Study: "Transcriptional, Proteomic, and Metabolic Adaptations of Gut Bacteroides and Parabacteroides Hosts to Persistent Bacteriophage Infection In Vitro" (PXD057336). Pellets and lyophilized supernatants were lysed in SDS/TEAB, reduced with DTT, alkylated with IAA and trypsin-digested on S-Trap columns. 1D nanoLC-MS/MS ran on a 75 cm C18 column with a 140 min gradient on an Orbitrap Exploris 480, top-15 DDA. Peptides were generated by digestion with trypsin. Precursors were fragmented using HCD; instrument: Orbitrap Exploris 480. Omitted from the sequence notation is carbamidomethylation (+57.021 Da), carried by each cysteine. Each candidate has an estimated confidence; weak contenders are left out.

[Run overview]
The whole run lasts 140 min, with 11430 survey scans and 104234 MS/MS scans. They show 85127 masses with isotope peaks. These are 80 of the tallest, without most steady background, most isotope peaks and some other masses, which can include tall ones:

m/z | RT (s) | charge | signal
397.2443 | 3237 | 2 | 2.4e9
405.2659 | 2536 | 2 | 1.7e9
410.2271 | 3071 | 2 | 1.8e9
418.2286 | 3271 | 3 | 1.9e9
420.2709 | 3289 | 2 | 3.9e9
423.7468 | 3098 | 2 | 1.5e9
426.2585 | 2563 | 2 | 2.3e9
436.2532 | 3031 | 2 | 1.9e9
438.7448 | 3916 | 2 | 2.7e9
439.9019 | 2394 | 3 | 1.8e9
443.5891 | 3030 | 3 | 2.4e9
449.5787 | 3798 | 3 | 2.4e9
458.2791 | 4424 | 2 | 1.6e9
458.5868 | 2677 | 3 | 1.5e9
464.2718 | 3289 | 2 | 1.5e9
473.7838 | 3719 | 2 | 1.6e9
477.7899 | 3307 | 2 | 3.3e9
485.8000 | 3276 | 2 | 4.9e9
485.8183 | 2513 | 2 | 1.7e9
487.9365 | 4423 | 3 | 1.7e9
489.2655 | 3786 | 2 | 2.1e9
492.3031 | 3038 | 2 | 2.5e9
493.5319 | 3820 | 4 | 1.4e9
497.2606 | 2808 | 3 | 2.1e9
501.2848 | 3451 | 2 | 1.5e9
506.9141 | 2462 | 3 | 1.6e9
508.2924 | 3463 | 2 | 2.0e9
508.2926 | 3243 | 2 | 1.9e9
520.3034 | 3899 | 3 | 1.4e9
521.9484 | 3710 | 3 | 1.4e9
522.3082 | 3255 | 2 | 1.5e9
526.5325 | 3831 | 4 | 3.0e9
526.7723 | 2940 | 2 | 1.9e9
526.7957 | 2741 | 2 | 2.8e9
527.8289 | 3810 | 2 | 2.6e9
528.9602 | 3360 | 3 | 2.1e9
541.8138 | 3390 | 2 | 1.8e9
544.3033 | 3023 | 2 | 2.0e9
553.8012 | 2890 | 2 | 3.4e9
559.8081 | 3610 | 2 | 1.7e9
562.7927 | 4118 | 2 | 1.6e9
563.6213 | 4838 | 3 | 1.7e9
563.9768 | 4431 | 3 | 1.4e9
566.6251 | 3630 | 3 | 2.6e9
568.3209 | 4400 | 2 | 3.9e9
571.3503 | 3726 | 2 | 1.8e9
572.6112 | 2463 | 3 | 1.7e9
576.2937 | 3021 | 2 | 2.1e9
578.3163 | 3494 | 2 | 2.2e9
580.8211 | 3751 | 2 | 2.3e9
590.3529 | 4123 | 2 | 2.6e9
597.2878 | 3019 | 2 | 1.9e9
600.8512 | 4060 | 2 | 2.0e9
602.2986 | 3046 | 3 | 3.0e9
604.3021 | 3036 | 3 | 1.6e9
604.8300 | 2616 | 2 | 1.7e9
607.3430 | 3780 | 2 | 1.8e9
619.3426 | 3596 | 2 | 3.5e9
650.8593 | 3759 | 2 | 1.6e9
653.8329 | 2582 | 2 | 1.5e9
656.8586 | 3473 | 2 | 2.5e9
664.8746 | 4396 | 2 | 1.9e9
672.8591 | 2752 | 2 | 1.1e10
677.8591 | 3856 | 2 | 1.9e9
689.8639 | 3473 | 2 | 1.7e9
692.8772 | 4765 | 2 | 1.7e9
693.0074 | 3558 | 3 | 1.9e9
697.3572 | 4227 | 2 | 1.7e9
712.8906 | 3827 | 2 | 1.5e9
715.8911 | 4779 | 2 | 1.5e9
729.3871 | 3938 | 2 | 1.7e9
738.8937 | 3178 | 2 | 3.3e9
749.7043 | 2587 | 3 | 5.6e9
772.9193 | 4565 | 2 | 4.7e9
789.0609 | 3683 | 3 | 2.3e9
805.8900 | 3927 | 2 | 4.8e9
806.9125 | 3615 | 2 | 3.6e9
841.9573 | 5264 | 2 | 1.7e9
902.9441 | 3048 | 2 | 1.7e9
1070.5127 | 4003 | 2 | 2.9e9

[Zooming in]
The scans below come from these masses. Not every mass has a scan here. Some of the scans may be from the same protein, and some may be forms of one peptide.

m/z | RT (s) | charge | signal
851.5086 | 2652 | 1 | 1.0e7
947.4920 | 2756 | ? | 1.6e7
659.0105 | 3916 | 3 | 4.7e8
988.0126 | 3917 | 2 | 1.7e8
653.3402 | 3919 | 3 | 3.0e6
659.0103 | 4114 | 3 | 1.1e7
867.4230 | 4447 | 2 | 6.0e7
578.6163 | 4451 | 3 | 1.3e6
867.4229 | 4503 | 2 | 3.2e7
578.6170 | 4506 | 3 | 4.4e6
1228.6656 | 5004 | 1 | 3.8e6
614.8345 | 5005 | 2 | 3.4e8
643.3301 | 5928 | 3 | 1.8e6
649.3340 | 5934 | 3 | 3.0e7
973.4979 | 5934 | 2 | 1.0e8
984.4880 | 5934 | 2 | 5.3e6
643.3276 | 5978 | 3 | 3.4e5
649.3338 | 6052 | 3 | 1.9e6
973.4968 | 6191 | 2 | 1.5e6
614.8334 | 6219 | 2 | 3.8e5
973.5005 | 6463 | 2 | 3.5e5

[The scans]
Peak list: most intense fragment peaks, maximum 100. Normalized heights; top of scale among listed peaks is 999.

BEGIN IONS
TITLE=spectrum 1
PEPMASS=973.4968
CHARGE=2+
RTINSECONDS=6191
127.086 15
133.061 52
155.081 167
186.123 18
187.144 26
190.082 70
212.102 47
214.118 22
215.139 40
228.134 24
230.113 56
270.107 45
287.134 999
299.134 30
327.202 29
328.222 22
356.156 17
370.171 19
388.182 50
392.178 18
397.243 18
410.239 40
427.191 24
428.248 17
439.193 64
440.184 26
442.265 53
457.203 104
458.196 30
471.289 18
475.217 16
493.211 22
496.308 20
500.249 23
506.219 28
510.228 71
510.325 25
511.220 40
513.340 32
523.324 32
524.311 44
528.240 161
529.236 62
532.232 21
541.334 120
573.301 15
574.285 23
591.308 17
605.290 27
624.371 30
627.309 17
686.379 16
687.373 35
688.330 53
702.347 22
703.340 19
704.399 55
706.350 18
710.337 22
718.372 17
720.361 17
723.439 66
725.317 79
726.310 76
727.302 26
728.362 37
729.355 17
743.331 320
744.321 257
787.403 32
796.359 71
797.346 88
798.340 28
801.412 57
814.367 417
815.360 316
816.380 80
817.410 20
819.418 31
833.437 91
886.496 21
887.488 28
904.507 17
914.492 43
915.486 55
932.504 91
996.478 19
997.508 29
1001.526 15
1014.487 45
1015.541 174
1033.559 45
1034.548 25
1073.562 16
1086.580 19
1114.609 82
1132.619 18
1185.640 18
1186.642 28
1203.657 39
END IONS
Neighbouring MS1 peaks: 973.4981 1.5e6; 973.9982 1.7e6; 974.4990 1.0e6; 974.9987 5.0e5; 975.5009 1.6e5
Interpreted peaks:
287.134: y3
814.367: y9
743.331: y8
1015.541: b9-H2O
155.081: int PG
541.334: b5
457.203: int PNSGT
932.504: b8
833.437: b7
797.346: y9-NH3
1114.609: b10-H2O
725.317: y8-H2O
726.310: y8-NH3
796.359: y9-H2O
190.082: y2
915.486: b8-NH3
704.399: b6
442.265: b4
133.061: y1
388.182: y4
212.102: int PN
1033.559: b9
1014.487: y11
270.107: y3-NH3
524.311: b5-NH3
914.492: b8-H2O
215.139: b2
1203.657: b11
687.373: b6-NH3
513.340: a5
523.324: b5-H2O
299.134: int PNS
327.202: int INV
1186.642: b11-NH3
187.144: a2
228.134: int IN
427.191: y5-H2O
328.222: b3
214.118: int NV
532.232: y6
996.478: y11-H2O
370.171: y4-H2O
186.123: int NV-CO
392.178: int VYE
1132.619: b10
1185.640: b11-H2O
356.156: int PNSG
904.507: a8
686.379: b6-H2O
127.086: int PG-CO
Sequence: TLINVYEVTVAPNSGTPGN, near certain, 99%
Protein: Cell surface protein (DWX27_23740, A0AAQ0LIL2, Bacteroides intestinalis)

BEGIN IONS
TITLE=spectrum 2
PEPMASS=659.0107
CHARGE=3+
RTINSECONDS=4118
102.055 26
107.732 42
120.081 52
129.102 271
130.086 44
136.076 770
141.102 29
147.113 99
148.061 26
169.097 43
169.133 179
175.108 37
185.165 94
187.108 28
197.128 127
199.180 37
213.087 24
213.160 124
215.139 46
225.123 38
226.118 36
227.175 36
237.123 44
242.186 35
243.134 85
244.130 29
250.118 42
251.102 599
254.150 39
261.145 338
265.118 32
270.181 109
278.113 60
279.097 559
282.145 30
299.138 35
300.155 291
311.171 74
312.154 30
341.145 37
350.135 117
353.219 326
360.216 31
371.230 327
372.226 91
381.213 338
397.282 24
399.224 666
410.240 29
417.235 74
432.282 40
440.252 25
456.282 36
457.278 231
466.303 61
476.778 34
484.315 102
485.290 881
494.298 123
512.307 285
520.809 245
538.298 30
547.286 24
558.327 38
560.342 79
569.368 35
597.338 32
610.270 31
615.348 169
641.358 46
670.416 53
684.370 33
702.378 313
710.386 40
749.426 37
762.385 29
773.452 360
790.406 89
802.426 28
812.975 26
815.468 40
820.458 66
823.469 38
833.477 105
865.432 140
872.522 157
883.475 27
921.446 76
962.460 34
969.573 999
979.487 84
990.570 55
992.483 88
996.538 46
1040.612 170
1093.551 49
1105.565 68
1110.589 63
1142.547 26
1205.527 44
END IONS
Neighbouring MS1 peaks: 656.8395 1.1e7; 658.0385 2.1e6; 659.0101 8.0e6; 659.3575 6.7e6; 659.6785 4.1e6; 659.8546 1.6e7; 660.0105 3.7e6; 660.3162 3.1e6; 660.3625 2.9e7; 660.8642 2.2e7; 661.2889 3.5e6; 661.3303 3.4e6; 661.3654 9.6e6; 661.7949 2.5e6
Interpreted peaks:
136.076: Imm-Y
702.378: y7
129.102: y1-H2O
457.278: y4
615.348: y6
865.432: y8
833.477: b7
147.113: y1
979.487: y9
311.171: int PVN
1110.589: b9
670.416: b6
1093.551: b9-NH3
996.538: b8
130.086: y1-NH3
815.468: b7-H2O
558.327: y5
456.282: b4
569.368: b5
242.186: b2
962.460: y9-NH3
684.370: y7-H2O
597.338: y6-H2O
244.130: y2-NH3
1142.547: y10
440.252: y4-NH3
547.286: b9-NH3^2
Sequence: LKDVLTYYNYSGTPVNK, near certain, 99%
Protein: Cell surface protein (DWX27_23740, A0AAQ0LIL2, Bacteroides intestinalis)

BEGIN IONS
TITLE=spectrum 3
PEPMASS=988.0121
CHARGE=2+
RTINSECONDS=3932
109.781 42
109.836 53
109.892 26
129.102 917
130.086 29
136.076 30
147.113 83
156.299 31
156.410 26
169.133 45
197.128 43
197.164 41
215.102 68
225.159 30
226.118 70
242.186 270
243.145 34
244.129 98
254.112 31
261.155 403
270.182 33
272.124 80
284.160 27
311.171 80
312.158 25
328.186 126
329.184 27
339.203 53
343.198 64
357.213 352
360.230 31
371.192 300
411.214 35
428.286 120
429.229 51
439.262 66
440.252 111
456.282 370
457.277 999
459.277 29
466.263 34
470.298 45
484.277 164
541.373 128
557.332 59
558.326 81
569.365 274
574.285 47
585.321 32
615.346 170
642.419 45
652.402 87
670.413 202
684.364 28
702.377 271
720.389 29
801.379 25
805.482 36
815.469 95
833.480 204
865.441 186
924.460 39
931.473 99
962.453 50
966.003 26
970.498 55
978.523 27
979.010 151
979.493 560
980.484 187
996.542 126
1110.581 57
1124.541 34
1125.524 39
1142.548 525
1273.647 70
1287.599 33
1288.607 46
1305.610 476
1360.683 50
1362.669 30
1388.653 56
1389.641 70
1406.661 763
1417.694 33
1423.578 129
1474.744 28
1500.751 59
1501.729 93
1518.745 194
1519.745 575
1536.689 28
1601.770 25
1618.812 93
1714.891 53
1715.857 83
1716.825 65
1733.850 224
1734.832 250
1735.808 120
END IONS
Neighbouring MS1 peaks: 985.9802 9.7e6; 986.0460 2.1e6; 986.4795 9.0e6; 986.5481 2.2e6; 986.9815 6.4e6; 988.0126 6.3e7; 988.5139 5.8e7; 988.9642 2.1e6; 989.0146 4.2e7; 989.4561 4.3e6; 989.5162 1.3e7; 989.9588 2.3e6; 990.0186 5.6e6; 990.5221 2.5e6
Same neutral mass as scan 2, at another charge, but 3 min earlier. Shared peaks include scan 2's y1, y4, y5, y6, y7, y8, y9 and y10.
Interpreted peaks:
457.277: y4
129.102: y1-H2O
1406.661: y12
1519.745: y13
979.493: y9
1142.548: y10
1305.610: y11
261.155: y2
456.282: b4
357.213: b3
569.365: b5
702.377: y7
242.186: b2
1733.850: y15
833.480: b7
670.413: b6
1518.745: b13
865.441: y8
615.346: y6
979.010: p-H2O^2
541.373: a5
996.542: b8
328.186: int DVL
428.286: a4
440.252: y4-NH3
931.473: y16^2
244.129: y2-NH3
815.469: b7-H2O
1618.812: y14
1501.729: b13-NH3
652.402: b6-H2O
147.113: y1
558.326: y5
311.171: int PVN
1389.641: y12-NH3
1273.647: b10
215.102: int DV
1716.825: y15-NH3
343.198: y3-NH3
1500.751: b13-H2O
1110.581: b9
1388.653: y12-H2O
339.203: b3-H2O
962.453: y9-NH3
1360.683: b11
1288.607: y11-H2O iso1
169.133: int PV-CO
642.419: a6
197.128: int PV
1125.524: y10-NH3
805.482: a7
1124.541: y10-H2O
243.145: y2-H2O
1287.599: y11-H2O
1417.694: b12
136.076: Imm-Y
225.159: b2-NH3
130.086: y1-NH3
684.364: y7-H2O
978.523: b8-H2O
1601.770: y14-NH3
Sequence: LKDVLTYYNYSGTPVNK, near certain, 99%
Protein: Cell surface protein (DWX27_23740, A0AAQ0LIL2, Bacteroides intestinalis)

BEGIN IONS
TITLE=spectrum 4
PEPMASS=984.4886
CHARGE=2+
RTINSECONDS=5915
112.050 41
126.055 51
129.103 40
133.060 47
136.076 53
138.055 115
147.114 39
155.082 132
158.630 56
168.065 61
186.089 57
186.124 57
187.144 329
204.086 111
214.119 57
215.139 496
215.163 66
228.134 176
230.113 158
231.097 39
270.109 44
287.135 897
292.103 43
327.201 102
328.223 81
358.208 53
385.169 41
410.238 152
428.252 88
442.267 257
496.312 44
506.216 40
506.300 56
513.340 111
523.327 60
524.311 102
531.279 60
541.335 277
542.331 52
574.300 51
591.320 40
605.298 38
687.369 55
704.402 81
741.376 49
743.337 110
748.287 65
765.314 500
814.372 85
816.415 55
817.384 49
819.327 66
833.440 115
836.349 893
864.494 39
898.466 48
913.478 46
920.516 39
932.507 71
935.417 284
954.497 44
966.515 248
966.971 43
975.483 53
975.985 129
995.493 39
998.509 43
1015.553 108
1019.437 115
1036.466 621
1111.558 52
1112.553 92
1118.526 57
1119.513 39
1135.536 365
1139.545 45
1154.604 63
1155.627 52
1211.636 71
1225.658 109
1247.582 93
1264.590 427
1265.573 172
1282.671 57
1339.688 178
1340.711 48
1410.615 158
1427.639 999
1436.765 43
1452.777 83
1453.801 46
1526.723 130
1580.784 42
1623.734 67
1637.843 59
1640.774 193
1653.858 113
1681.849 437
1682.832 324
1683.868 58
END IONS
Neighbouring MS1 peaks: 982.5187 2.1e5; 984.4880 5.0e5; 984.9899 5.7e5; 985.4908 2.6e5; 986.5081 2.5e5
Interpreted peaks: no ion series assigned
Sequence: unidentified

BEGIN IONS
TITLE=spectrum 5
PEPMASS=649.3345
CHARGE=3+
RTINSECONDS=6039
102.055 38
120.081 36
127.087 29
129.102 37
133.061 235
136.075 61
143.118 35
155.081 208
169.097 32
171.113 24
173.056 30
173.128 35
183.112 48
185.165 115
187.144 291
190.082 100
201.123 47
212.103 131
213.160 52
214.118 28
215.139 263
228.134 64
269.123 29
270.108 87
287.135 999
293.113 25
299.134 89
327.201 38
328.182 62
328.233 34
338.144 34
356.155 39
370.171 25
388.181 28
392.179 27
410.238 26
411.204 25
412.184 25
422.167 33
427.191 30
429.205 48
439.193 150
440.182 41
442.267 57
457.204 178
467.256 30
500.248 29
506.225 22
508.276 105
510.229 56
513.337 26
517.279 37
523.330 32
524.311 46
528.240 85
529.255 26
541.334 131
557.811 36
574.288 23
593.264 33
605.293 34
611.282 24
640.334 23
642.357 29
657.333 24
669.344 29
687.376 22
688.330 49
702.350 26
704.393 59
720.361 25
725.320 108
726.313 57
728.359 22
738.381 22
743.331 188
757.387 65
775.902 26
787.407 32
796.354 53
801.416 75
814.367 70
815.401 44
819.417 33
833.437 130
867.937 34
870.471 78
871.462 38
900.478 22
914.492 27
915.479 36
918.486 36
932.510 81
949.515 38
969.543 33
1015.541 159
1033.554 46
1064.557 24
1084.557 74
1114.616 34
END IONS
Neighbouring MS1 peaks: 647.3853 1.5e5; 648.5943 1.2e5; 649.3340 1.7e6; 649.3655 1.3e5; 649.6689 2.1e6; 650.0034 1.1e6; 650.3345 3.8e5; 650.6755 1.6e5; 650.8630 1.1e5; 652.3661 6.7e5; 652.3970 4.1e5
The same neutral mass as scan 1, at another charge, but 3 min earlier. Recurring here: scan 1's b8, b9, y1, y2, y3, y4, y8 and y9.
Interpreted peaks:
287.135: y3
187.144: a2
215.139: b2
133.061: y1
155.081: int PG
743.331: y8
457.204: int PNSGT
1015.541: b9-H2O
541.334: b5
212.103: int PN
833.437: b7
725.320: y8-H2O
190.082: y2
299.134: int PNS
270.108: y3-NH3
932.510: b8
814.367: y9
228.134: int IN
136.075: Imm-Y
704.393: b6
442.267: b4
796.354: y9-H2O
183.112: int VT-H2O
201.123: int VT
524.311: b5-NH3
1033.554: b9
356.155: int PNSG
327.201: int INV
102.055: Imm-E
915.479: b8-NH3
143.118: int VA-CO
173.128: int VT-CO
1114.616: b10-H2O
169.097: int AP
173.056: y2-NH3
427.191: y5-H2O
269.123: y3-H2O
127.087: int PG-CO
388.181: y4
214.118: int NV
392.179: int VYE
914.492: b8-H2O
513.337: a5
293.113: int YE
370.171: y4-H2O
171.113: int VA
687.376: b6-NH3
506.225: int NVYE
Sequence: TLINVYEVTVAPNSGTPGN, near certain, 99%
Protein: Cell surface protein (DWX27_23740, A0AAQ0LIL2, Bacteroides intestinalis)

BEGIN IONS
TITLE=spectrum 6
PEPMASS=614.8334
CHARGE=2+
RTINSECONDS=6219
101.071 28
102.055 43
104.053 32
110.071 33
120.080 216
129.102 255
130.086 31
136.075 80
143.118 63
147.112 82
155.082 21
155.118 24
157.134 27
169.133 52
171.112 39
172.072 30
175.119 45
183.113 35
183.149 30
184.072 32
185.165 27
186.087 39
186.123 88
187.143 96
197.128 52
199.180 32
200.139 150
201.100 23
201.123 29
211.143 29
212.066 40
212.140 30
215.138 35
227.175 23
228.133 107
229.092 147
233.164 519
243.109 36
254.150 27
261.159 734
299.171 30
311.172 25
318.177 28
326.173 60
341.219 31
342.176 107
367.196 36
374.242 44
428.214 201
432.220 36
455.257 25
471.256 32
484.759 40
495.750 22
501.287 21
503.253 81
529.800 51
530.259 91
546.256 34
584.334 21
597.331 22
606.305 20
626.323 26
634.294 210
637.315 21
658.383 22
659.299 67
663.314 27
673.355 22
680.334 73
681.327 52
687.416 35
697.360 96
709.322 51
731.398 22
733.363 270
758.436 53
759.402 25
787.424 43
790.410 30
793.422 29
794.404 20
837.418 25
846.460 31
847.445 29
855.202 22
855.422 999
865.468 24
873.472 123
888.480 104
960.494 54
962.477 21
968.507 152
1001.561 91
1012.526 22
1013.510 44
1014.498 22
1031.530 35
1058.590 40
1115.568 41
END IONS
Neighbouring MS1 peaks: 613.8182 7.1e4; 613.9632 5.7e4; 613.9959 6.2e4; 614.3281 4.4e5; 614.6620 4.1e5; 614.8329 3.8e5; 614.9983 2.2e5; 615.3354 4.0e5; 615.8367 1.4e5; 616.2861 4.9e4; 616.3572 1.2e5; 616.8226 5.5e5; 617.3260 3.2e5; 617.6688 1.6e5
Interpreted peaks:
855.422: y7
261.159: b2
233.164: a2
129.102: y1-H2O
120.080: Imm-F
428.214: y7^2
968.507: y8
530.259: y4
147.112: y1
136.075: Imm-Y
659.299: y5
326.173: int PVE
169.133: int PV-CO
197.128: int PV
374.242: b3
102.055: Imm-E
1115.568: y9
484.759: y8^2
367.196: y3
546.256: int PVEYG
130.086: y1-NH3
183.149: int IP-CO
211.143: int IP
837.418: y7-H2O
Sequence: LFIPVEYGYK, near certain, 99%
Protein: Cell surface protein (DWX27_23740, A0AAQ0LIL2, Bacteroides intestinalis)
Probably mixed in: NNLLGNALANIVMANGNK, charge 3, m/z 614.33; its peaks: b2 229.092, y3 318.177, b3 342.176, y4 432.220, b4 455.257, y5 503.253, b6 626.323, y6 634.294, b7 697.360, y7 733.363, y9 960.494, y10 1031.530

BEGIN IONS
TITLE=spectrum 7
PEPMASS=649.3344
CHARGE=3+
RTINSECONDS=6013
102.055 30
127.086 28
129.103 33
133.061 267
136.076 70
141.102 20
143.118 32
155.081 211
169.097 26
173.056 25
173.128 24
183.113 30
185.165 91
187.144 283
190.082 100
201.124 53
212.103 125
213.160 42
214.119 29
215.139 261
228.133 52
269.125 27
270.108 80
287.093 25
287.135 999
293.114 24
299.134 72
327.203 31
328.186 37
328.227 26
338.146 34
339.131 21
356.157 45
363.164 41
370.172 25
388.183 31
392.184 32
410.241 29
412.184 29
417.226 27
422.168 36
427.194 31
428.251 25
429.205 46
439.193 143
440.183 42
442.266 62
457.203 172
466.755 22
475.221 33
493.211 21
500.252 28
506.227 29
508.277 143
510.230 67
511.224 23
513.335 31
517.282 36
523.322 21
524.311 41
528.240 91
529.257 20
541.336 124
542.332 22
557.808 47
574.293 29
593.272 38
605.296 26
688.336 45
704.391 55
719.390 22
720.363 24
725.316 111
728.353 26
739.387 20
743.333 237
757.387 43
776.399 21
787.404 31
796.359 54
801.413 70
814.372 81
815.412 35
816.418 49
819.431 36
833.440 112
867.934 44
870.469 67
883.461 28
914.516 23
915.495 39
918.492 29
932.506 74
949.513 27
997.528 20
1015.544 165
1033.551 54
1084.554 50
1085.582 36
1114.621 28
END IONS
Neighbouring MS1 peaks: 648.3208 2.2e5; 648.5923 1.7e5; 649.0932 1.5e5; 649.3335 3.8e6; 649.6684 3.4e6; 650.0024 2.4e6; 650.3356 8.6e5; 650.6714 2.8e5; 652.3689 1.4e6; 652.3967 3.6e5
Same precursor as scan 5 and at about the same time. Shared peaks include scan 5's b8, b9, y1, y2, y3, y4, y8 and y9.
Interpreted peaks:
287.135: y3
187.144: a2
133.061: y1
215.139: b2
743.333: y8
155.081: int PG
457.203: int PNSGT
1015.544: b9-H2O
212.103: int PN
541.336: b5
833.440: b7
725.316: y8-H2O
190.082: y2
814.372: y9
270.108: y3-NH3
932.506: b8
299.134: int PNS
136.076: Imm-Y
442.266: b4
704.391: b6
1033.551: b9
796.359: y9-H2O
201.124: int VT
228.133: int IN
816.418: b7-NH3
356.157: int PNSG
524.311: b5-NH3
392.184: int VYE
513.335: a5
427.194: y5-H2O
327.203: int INV
388.183: y4
183.113: int VT-H2O
102.055: Imm-E
214.119: int NV
506.227: int NVYE
127.086: int PG-CO
1114.621: b10-H2O
269.125: y3-H2O
328.227: b3
169.097: int AP
370.172: y4-H2O
173.056: y2-NH3
173.128: int VT-CO
293.114: int YE
523.322: b5-H2O
141.102: int AP-CO
Sequence: TLINVYEVTVAPNSGTPGN, near certain, 99%
Protein: Cell surface protein (DWX27_23740, A0AAQ0LIL2, Bacteroides intestinalis)

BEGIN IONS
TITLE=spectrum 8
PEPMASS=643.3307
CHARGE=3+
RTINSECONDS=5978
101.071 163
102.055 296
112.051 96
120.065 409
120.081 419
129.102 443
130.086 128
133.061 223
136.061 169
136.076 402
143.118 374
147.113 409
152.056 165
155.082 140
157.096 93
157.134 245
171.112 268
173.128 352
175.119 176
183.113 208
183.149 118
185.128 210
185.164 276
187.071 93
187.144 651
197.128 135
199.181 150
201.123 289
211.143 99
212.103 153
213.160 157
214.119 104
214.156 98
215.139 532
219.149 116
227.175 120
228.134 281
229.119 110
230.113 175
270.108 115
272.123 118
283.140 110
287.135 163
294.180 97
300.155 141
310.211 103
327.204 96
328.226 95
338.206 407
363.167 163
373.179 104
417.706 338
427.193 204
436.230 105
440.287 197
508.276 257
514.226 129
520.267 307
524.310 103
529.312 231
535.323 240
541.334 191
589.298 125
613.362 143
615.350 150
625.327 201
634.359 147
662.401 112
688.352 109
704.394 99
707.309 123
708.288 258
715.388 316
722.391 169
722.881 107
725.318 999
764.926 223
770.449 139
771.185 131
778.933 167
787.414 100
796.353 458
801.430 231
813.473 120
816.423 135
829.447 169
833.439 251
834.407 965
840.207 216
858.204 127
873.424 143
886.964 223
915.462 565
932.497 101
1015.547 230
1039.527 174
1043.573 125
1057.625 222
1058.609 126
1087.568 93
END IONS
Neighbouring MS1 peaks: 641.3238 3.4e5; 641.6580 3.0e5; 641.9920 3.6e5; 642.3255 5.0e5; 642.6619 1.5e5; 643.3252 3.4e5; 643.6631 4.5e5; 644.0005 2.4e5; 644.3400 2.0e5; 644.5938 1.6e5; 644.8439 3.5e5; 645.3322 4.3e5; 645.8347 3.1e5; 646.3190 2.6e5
Compared with scan 1, this peptide measures about 18.01 Da lighter. Shared peaks include that scan's b2, b3, b5, b6, b7, b8, y1 and y3. Shifted by that mass: scan 1's y6 to 514.226, y8 to 725.318, y9 to 796.353.
Interpreted peaks:
725.318: y8
187.144: a2
215.139: b2
796.353: y9
136.076: Imm-Y
102.055: Imm-E
708.288: y8-NH3
833.439: b7
1015.547: b9-H2O
133.061: y1
427.193: y5
440.287: int LINV
541.334: b5
287.135: y3
816.423: b7-NH3
197.128: b2-H2O
514.226: y6
707.309: y8-H2O
270.108: y3-NH3
283.140: int APN
310.211: b3-H2O
524.310: b5-NH3
932.497: b8
704.394: b6
327.204: int INV
328.226: b3
Sequence: TLINVYEVTVAPNSGT[-18.0106]PGN, likely, 65%; TLINVYEVTVAPNS[-18.0106]GTPGN, long shot, 20%
Protein: Cell surface protein (DWX27_23740, A0AAQ0LIL2, Bacteroides intestinalis)

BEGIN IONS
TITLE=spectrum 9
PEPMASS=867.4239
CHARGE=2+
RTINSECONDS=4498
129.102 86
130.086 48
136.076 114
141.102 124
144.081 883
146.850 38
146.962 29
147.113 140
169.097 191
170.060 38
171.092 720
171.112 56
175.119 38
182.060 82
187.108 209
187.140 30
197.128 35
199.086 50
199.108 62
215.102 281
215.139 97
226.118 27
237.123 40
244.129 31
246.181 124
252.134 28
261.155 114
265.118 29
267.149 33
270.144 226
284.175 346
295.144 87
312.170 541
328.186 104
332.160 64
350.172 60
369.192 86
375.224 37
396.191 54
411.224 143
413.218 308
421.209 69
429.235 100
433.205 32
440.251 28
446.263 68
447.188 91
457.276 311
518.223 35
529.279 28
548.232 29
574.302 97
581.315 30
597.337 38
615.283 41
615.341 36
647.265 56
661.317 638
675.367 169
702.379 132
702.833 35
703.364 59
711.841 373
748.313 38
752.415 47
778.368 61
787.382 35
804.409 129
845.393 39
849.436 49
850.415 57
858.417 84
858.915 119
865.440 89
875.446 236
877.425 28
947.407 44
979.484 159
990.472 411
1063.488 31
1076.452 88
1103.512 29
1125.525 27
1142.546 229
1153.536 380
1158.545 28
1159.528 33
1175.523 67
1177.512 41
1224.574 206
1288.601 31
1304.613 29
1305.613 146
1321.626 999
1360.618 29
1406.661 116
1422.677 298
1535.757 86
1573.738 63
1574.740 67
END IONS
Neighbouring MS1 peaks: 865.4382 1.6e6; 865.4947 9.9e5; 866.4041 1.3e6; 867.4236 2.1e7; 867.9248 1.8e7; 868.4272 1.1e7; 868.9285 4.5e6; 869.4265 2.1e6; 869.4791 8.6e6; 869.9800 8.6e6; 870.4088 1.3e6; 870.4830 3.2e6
Relative to scan 3, this peptide measures about 241.18 Da lighter. Recurring here: that scan's y4, y6, y7, y8, y9, y10, y11 and y12. Moved by the same mass: scan 3's b4 to 215.102 (b2 here), b5 to 328.186 (b3 here), b6 to 429.235 (b4 here).
Interpreted peaks:
457.276: y4
215.102: b2
1142.546: y10
187.108: a2
979.484: y9
1305.613: y11
411.224: b4-H2O
147.113: y1
702.379: y7
858.915: p-NH3^2
1406.661: y12
136.076: Imm-Y
261.155: y2
328.186: b3
429.235: b4
865.440: y8
129.102: y1-H2O
858.417: p-H2O^2
130.086: y1-NH3
597.337: y6-H2O
615.341: y6
244.129: y2-NH3
440.251: y4-NH3
1125.525: y10-NH3
Sequence: DVLTYYNYSGTPVNK, near certain, 99%
Protein: Cell surface protein (DWX27_23740, A0AAQ0LIL2, Bacteroides intestinalis)

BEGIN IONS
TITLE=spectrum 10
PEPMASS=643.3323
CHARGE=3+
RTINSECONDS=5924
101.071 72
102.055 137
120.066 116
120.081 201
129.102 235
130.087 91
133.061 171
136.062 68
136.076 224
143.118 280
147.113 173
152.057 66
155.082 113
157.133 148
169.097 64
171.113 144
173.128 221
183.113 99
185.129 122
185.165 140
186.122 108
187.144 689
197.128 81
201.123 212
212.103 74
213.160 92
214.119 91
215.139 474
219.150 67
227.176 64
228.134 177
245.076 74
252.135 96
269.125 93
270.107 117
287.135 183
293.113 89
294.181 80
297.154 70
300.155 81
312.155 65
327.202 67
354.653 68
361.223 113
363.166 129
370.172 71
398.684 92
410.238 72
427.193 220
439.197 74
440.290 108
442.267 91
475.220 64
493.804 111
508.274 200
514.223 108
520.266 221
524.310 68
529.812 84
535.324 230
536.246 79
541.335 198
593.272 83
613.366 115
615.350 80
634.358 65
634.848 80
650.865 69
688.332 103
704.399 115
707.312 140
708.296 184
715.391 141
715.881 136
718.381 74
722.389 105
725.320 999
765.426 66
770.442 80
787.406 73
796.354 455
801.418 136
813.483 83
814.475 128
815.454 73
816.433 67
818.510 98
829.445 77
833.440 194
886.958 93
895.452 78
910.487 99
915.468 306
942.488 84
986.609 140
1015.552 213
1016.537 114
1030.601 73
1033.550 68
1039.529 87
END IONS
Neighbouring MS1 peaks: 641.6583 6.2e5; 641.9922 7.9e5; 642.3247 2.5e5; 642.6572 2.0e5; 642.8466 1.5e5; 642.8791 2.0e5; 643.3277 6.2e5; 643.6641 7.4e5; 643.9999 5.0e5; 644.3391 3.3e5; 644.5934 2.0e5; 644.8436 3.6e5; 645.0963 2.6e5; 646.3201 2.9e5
Against scan 1, the neutral mass is about 18.00 Da lighter. The peaks in common include scan 1's b2, b4, b5, b6, b7, b9, y1 and y3. Shifted by that mass: scan 1's y4 to 370.172, y6 to 514.223, y8 to 725.320, y9 to 796.354.
Interpreted peaks:
725.320: y8
187.144: a2
215.139: b2
796.354: y9
136.076: Imm-Y
427.193: y5
1015.552: b9-H2O
541.335: b5
833.440: b7
708.296: y8-NH3
287.135: y3
133.061: y1
707.312: y8-H2O
102.055: Imm-E
270.107: y3-NH3
704.399: b6
1016.537: b9-NH3
514.223: y6
440.290: int LINV
269.125: y3-H2O
442.267: b4
197.128: b2-H2O
536.246: int PNSGT[-18.0106]P
370.172: y4
524.310: b5-NH3
1033.550: b9
327.202: int INV
Sequence: TLINVYEVTVAPNSGT[-18.0106]PGN, likely, 80%; TLINVYEVTVAPNS[-18.0106]GTPGN, long shot, 10%
Protein: Cell surface protein (DWX27_23740, A0AAQ0LIL2, Bacteroides intestinalis)

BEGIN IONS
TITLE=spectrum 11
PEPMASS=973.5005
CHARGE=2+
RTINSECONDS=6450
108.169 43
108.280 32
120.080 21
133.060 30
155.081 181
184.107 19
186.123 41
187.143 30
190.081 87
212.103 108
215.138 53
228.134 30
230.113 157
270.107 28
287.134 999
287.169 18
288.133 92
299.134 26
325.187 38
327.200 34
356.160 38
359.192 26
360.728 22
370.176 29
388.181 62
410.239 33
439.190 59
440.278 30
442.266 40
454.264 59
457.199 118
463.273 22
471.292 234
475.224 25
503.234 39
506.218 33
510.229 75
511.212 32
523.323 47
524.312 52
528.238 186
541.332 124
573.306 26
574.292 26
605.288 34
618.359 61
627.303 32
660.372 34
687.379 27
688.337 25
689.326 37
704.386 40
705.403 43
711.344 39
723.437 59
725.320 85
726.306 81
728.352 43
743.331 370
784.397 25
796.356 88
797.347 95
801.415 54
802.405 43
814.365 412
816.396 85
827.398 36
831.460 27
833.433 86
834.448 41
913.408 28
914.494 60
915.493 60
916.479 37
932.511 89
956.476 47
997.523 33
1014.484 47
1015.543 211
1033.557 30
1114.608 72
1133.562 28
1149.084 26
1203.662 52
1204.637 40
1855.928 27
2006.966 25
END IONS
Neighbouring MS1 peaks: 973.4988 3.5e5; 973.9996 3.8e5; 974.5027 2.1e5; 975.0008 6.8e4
The same neutral mass as scan 5, at another charge, but 7 min later. Shared peaks include that scan's b8, b9, y1, y2, y3, y4, y8 and y9.
Interpreted peaks:
287.134: y3
814.365: y9
743.331: y8
1015.543: b9-H2O
155.081: int PG
541.332: b5
457.199: int PNSGT
212.103: int PN
797.347: y9-NH3
932.511: b8
796.356: y9-H2O
190.081: y2
833.433: b7
725.320: y8-H2O
726.306: y8-NH3
1114.608: b10-H2O
388.181: y4
915.493: b8-H2O iso1
914.494: b8-H2O
215.138: b2
1203.662: b11
524.312: b5-NH3
1014.484: y11
523.323: b5-H2O
442.266: b4
704.386: b6
327.200: int INV
133.060: y1
1033.557: b9
228.134: int IN
187.143: a2
370.176: y4-H2O
270.107: y3-NH3
687.379: b6-NH3
299.134: int PNS
184.107: int PN-CO
Sequence: TLINVYEVTVAPNSGTPGN, near certain, 99%
Protein: Cell surface protein (DWX27_23740, A0AAQ0LIL2, Bacteroides intestinalis)

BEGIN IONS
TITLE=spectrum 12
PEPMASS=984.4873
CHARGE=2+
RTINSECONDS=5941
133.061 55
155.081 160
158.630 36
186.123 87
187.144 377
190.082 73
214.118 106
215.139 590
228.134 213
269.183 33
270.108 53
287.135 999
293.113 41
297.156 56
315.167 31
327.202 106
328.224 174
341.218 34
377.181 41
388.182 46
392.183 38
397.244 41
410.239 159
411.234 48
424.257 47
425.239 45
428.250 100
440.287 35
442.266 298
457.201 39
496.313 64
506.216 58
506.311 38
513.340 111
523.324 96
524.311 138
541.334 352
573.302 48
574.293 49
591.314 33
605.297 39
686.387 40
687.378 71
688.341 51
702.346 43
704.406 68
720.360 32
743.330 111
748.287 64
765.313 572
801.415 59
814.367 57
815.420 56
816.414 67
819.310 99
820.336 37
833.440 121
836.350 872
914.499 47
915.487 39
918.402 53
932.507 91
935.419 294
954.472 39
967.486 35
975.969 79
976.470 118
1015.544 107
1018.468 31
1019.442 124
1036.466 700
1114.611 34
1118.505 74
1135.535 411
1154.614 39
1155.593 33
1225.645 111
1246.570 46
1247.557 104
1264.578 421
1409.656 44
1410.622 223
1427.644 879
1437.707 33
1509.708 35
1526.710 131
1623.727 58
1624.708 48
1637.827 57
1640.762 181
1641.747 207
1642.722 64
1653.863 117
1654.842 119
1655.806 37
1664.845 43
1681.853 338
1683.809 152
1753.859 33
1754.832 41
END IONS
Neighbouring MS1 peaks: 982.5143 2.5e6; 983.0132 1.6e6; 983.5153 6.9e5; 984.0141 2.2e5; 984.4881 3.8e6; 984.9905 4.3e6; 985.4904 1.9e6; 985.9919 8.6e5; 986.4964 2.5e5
Interpreted peaks: no ion series assigned
Sequence: unassigned

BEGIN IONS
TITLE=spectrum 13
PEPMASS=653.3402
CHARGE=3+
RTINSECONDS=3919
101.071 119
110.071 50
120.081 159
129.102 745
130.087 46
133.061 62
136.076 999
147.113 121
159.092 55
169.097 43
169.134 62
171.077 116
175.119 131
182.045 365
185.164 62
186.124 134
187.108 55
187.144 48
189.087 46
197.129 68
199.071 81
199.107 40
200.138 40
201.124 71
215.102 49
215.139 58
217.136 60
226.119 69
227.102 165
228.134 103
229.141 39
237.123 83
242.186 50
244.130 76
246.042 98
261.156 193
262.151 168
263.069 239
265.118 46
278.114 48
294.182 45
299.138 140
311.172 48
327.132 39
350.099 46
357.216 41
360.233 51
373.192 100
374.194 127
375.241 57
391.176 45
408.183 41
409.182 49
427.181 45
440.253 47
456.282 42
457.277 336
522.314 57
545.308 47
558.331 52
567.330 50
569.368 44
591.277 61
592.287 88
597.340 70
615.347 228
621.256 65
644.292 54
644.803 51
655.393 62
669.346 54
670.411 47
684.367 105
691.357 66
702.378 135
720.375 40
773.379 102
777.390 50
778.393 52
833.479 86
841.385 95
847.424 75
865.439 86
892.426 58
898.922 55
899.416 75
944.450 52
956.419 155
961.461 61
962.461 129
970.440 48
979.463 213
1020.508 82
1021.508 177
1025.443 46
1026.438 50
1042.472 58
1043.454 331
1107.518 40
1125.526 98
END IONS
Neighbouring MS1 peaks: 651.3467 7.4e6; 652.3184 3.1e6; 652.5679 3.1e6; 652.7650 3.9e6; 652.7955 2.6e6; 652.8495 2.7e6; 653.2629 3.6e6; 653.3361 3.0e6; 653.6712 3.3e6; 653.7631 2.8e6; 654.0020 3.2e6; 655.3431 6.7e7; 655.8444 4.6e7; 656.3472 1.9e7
Interpreted peaks:
136.076: Imm-Y
129.102: y1-H2O
457.277: y4
615.347: y6
261.156: y2
702.378: y7
962.461: y9
147.113: y1
684.367: y7-H2O
1125.526: y10
865.439: y8
833.479: b7
244.130: y2-NH3
847.424: y8-H2O
597.340: y6-H2O
944.450: y9-H2O
558.331: y5
644.803: y11^2
242.186: b2
311.172: int PVN
440.253: y4-NH3
670.411: b6
130.087: y1-NH3
569.368: b5
456.282: b4
357.216: b3
1107.518: y10-H2O
229.141: y4^2
Sequence: LKDVLTYYN[-17.0265]YSGTPVNK, toss-up, 40%
Protein: Cell surface protein (DWX27_23740, A0AAQ0LIL2, Bacteroides intestinalis), if the peptide is right

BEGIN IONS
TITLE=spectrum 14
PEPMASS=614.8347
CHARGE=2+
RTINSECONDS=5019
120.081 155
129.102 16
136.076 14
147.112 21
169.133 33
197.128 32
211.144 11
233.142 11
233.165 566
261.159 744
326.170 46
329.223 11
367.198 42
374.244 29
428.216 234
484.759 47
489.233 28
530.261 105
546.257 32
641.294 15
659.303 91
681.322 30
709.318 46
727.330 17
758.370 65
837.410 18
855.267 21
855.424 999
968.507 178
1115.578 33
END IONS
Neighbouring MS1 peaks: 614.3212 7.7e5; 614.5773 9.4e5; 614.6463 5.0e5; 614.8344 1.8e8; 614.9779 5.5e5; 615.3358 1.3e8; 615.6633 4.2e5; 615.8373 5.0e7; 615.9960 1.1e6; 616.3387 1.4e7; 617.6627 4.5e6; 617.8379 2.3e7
Same precursor as scan 6, but 20 min earlier. Recurring here: scan 6's y3, y4, y5, y7, y7^2, y8, y8^2 and y9.
Interpreted peaks:
855.424: y7
261.159: b2
233.165: a2
428.216: y7^2
968.507: y8
120.081: Imm-F
530.261: y4
659.303: y5
758.370: y6
484.759: y8^2
709.318: int PVEYGY
326.170: int PVE
367.198: y3
169.133: int PV-CO
1115.578: y9
197.128: int PV
546.257: int PVEYG
374.244: b3
489.233: int PVEY
147.112: y1
837.410: y7-H2O
129.102: y1-H2O
641.294: y5-H2O
136.076: Imm-Y
211.144: int IP
Sequence: LFIPVEYGYK, near certain, 99%
Protein: Cell surface protein (DWX27_23740, A0AAQ0LIL2, Bacteroides intestinalis)

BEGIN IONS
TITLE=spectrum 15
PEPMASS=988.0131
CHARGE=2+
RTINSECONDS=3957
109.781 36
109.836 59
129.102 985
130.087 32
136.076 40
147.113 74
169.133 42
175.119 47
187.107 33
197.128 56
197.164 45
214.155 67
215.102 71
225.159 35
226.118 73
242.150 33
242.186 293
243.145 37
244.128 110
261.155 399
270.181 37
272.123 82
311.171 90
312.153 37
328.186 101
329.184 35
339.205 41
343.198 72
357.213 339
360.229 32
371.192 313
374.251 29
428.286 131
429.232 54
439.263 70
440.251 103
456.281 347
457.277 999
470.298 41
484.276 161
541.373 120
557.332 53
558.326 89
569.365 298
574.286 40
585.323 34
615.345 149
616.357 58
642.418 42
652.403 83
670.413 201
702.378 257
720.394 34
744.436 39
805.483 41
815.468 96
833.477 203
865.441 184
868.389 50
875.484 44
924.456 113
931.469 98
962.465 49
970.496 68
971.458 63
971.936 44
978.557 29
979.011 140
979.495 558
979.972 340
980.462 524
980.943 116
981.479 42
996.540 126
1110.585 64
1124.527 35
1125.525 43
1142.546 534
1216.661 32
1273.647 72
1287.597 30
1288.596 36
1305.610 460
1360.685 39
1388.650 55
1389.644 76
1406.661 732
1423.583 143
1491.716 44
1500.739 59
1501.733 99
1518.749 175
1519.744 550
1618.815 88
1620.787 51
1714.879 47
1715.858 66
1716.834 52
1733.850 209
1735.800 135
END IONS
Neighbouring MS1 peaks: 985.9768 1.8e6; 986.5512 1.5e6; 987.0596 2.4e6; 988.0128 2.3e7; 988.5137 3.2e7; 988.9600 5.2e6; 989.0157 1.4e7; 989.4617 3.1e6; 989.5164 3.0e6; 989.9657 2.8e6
Same neutral mass as scan 2, at another charge, but 3 min earlier. Recurring here: scan 2's b9, y1, y4, y5, y6, y7, y8 and y10.
Interpreted peaks:
457.277: y4
129.102: y1-H2O
1406.661: y12
1519.744: y13
1142.546: y10
1305.610: y11
261.155: y2
456.281: b4
357.213: b3
569.365: b5
242.186: b2
702.378: y7
1733.850: y15
833.477: b7
670.413: b6
865.441: y8
1518.749: b13
615.345: y6
979.011: p-H2O^2
428.286: a4
996.540: b8
541.373: a5
244.128: y2-NH3
440.251: y4-NH3
328.186: int DVL
1501.733: b13-NH3
931.469: y16^2
815.468: b7-H2O
311.171: int PVN
558.326: y5
1618.815: y14
652.403: b6-H2O
1389.644: y12-NH3
147.113: y1
343.198: y3-NH3
1273.647: b10
215.102: int DV
1110.585: b9
1500.739: b13-H2O
197.128: int PV
1388.650: y12-H2O
429.232: int DVLT
962.465: y9-NH3
1714.879: b15
1125.525: y10-NH3
642.418: a6
169.133: int PV-CO
805.483: a7
339.205: b3-H2O
136.076: Imm-Y
1360.685: b11
243.145: y2-H2O
1288.596: y11-NH3
1124.527: y10-H2O
225.159: b2-NH3
187.107: int DV-CO
130.087: y1-NH3
1287.597: y11-H2O
Sequence: LKDVLTYYNYSGTPVNK, near certain, 99%
Protein: Cell surface protein (DWX27_23740, A0AAQ0LIL2, Bacteroides intestinalis)

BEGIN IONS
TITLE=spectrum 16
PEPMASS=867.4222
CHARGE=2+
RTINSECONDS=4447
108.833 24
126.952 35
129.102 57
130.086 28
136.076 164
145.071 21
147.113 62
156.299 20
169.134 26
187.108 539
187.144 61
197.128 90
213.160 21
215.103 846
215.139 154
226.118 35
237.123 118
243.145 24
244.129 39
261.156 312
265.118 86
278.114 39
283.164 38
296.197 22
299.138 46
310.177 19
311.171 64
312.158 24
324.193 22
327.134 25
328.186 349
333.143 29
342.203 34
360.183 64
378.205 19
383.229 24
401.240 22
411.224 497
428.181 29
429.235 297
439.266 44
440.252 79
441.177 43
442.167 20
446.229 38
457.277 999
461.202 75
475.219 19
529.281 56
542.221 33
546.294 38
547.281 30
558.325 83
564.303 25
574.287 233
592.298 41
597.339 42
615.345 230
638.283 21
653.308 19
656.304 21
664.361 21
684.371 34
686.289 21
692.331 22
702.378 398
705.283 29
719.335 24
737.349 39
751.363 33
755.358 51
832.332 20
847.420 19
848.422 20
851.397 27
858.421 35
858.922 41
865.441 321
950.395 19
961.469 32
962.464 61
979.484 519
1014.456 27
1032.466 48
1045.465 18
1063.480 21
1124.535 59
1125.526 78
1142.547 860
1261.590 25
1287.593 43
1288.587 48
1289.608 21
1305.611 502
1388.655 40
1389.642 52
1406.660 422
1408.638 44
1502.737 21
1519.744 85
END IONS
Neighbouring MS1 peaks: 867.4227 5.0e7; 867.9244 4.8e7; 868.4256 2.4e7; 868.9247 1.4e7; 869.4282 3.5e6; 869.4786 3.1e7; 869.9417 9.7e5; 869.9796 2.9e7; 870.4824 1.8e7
The same precursor as scan 9. Shared peaks include scan 9's y4, y6, y7, y8, y9, y10, y11 and y12.
Interpreted peaks:
457.277: y4
1142.547: y10
215.103: b2
187.108: a2
979.484: y9
1305.611: y11
411.224: b4-H2O
1406.660: y12
702.378: y7
328.186: b3
865.441: y8
261.156: y2
429.235: b4
574.287: b5-H2O
615.345: y6
136.076: Imm-Y
215.139: int LT
237.123: int TY-CO
197.128: int PV
265.118: int TY
1519.744: y13
558.325: y5
440.252: y4-NH3
1125.526: y10-NH3
311.171: int PVN
147.113: y1
962.464: y9-NH3
187.144: int LT-CO
1124.535: y10-H2O
129.102: y1-H2O
1389.642: y12-NH3
755.358: b6
1032.466: b8
1288.587: y11-NH3
299.138: int YY-CO
439.266: y4-H2O
1287.593: y11-H2O
441.177: int YYN
597.339: y6-H2O
858.922: p-H2O^2 iso1
592.298: b5
1388.655: y12-H2O
278.114: int YN
244.129: y2-NH3
737.349: b6-H2O
858.421: p-H2O^2
684.371: y7-H2O
751.363: y13-H2O^2
542.221: int TYYN
961.469: y9-H2O
428.181: int TYY
130.086: y1-NH3
1014.456: b8-H2O
851.397: b7-H2O
169.134: int PV-CO
327.134: int YY
564.303: a5
243.145: y2-H2O
401.240: a4
213.160: int VL
848.422: y8-NH3
310.177: b3-H2O
378.205: int LTY
653.308: y11^2
Sequence: DVLTYYNYSGTPVNK, near certain, 99%
Protein: Cell surface protein (DWX27_23740, A0AAQ0LIL2, Bacteroides intestinalis)

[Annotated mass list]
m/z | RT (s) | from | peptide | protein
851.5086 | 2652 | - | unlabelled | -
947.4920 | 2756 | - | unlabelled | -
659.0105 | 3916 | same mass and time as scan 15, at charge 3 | LKDVLTYYNYSGTPVNK | Cell surface protein (A0AAQ0LIL2)
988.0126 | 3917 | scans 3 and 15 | LKDVLTYYNYSGTPVNK | Cell surface protein (A0AAQ0LIL2)
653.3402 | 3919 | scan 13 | LKDVLTYYN[-17.0265]YSGTPVNK (only a guess) | Cell surface protein (A0AAQ0LIL2), if the peptide is right
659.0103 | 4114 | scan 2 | LKDVLTYYNYSGTPVNK | Cell surface protein (A0AAQ0LIL2)
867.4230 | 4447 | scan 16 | DVLTYYNYSGTPVNK | Cell surface protein (A0AAQ0LIL2)
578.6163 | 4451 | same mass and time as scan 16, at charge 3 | DVLTYYNYSGTPVNK | Cell surface protein (A0AAQ0LIL2)
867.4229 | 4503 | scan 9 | DVLTYYNYSGTPVNK | Cell surface protein (A0AAQ0LIL2)
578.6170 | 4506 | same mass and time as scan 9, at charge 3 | DVLTYYNYSGTPVNK | Cell surface protein (A0AAQ0LIL2)
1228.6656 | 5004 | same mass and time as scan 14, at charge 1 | LFIPVEYGYK | Cell surface protein (A0AAQ0LIL2)
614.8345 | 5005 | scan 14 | LFIPVEYGYK | Cell surface protein (A0AAQ0LIL2)
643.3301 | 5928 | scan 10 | TLINVYEVTVAPNSGT[-18.0106]PGN (site uncertain) | Cell surface protein (A0AAQ0LIL2)
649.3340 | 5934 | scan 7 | TLINVYEVTVAPNSGTPGN | Cell surface protein (A0AAQ0LIL2)
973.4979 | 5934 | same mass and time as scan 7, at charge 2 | TLINVYEVTVAPNSGTPGN | Cell surface protein (A0AAQ0LIL2)
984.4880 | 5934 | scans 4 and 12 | unlabelled | -
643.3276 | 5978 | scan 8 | TLINVYEVTVAPNSGT[-18.0106]PGN (site uncertain) | Cell surface protein (A0AAQ0LIL2)
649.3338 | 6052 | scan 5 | TLINVYEVTVAPNSGTPGN | Cell surface protein (A0AAQ0LIL2)
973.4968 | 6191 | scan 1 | TLINVYEVTVAPNSGTPGN | Cell surface protein (A0AAQ0LIL2)
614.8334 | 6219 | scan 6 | LFIPVEYGYK | Cell surface protein (A0AAQ0LIL2)
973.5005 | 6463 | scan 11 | TLINVYEVTVAPNSGTPGN | Cell surface protein (A0AAQ0LIL2)

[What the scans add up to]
- Scans 1, 2, 3, 5, 6, 7, 8, 9, 10, 11, 14, 15 and 16: 4 peptides of Cell surface protein (DWX27_23740, A0AAQ0LIL2, Bacteroides intestinalis). These scans cover residues 1000-1016, 1020-1029 and 1032-1050 of its 1050 residues. Scan 13 may belong here too.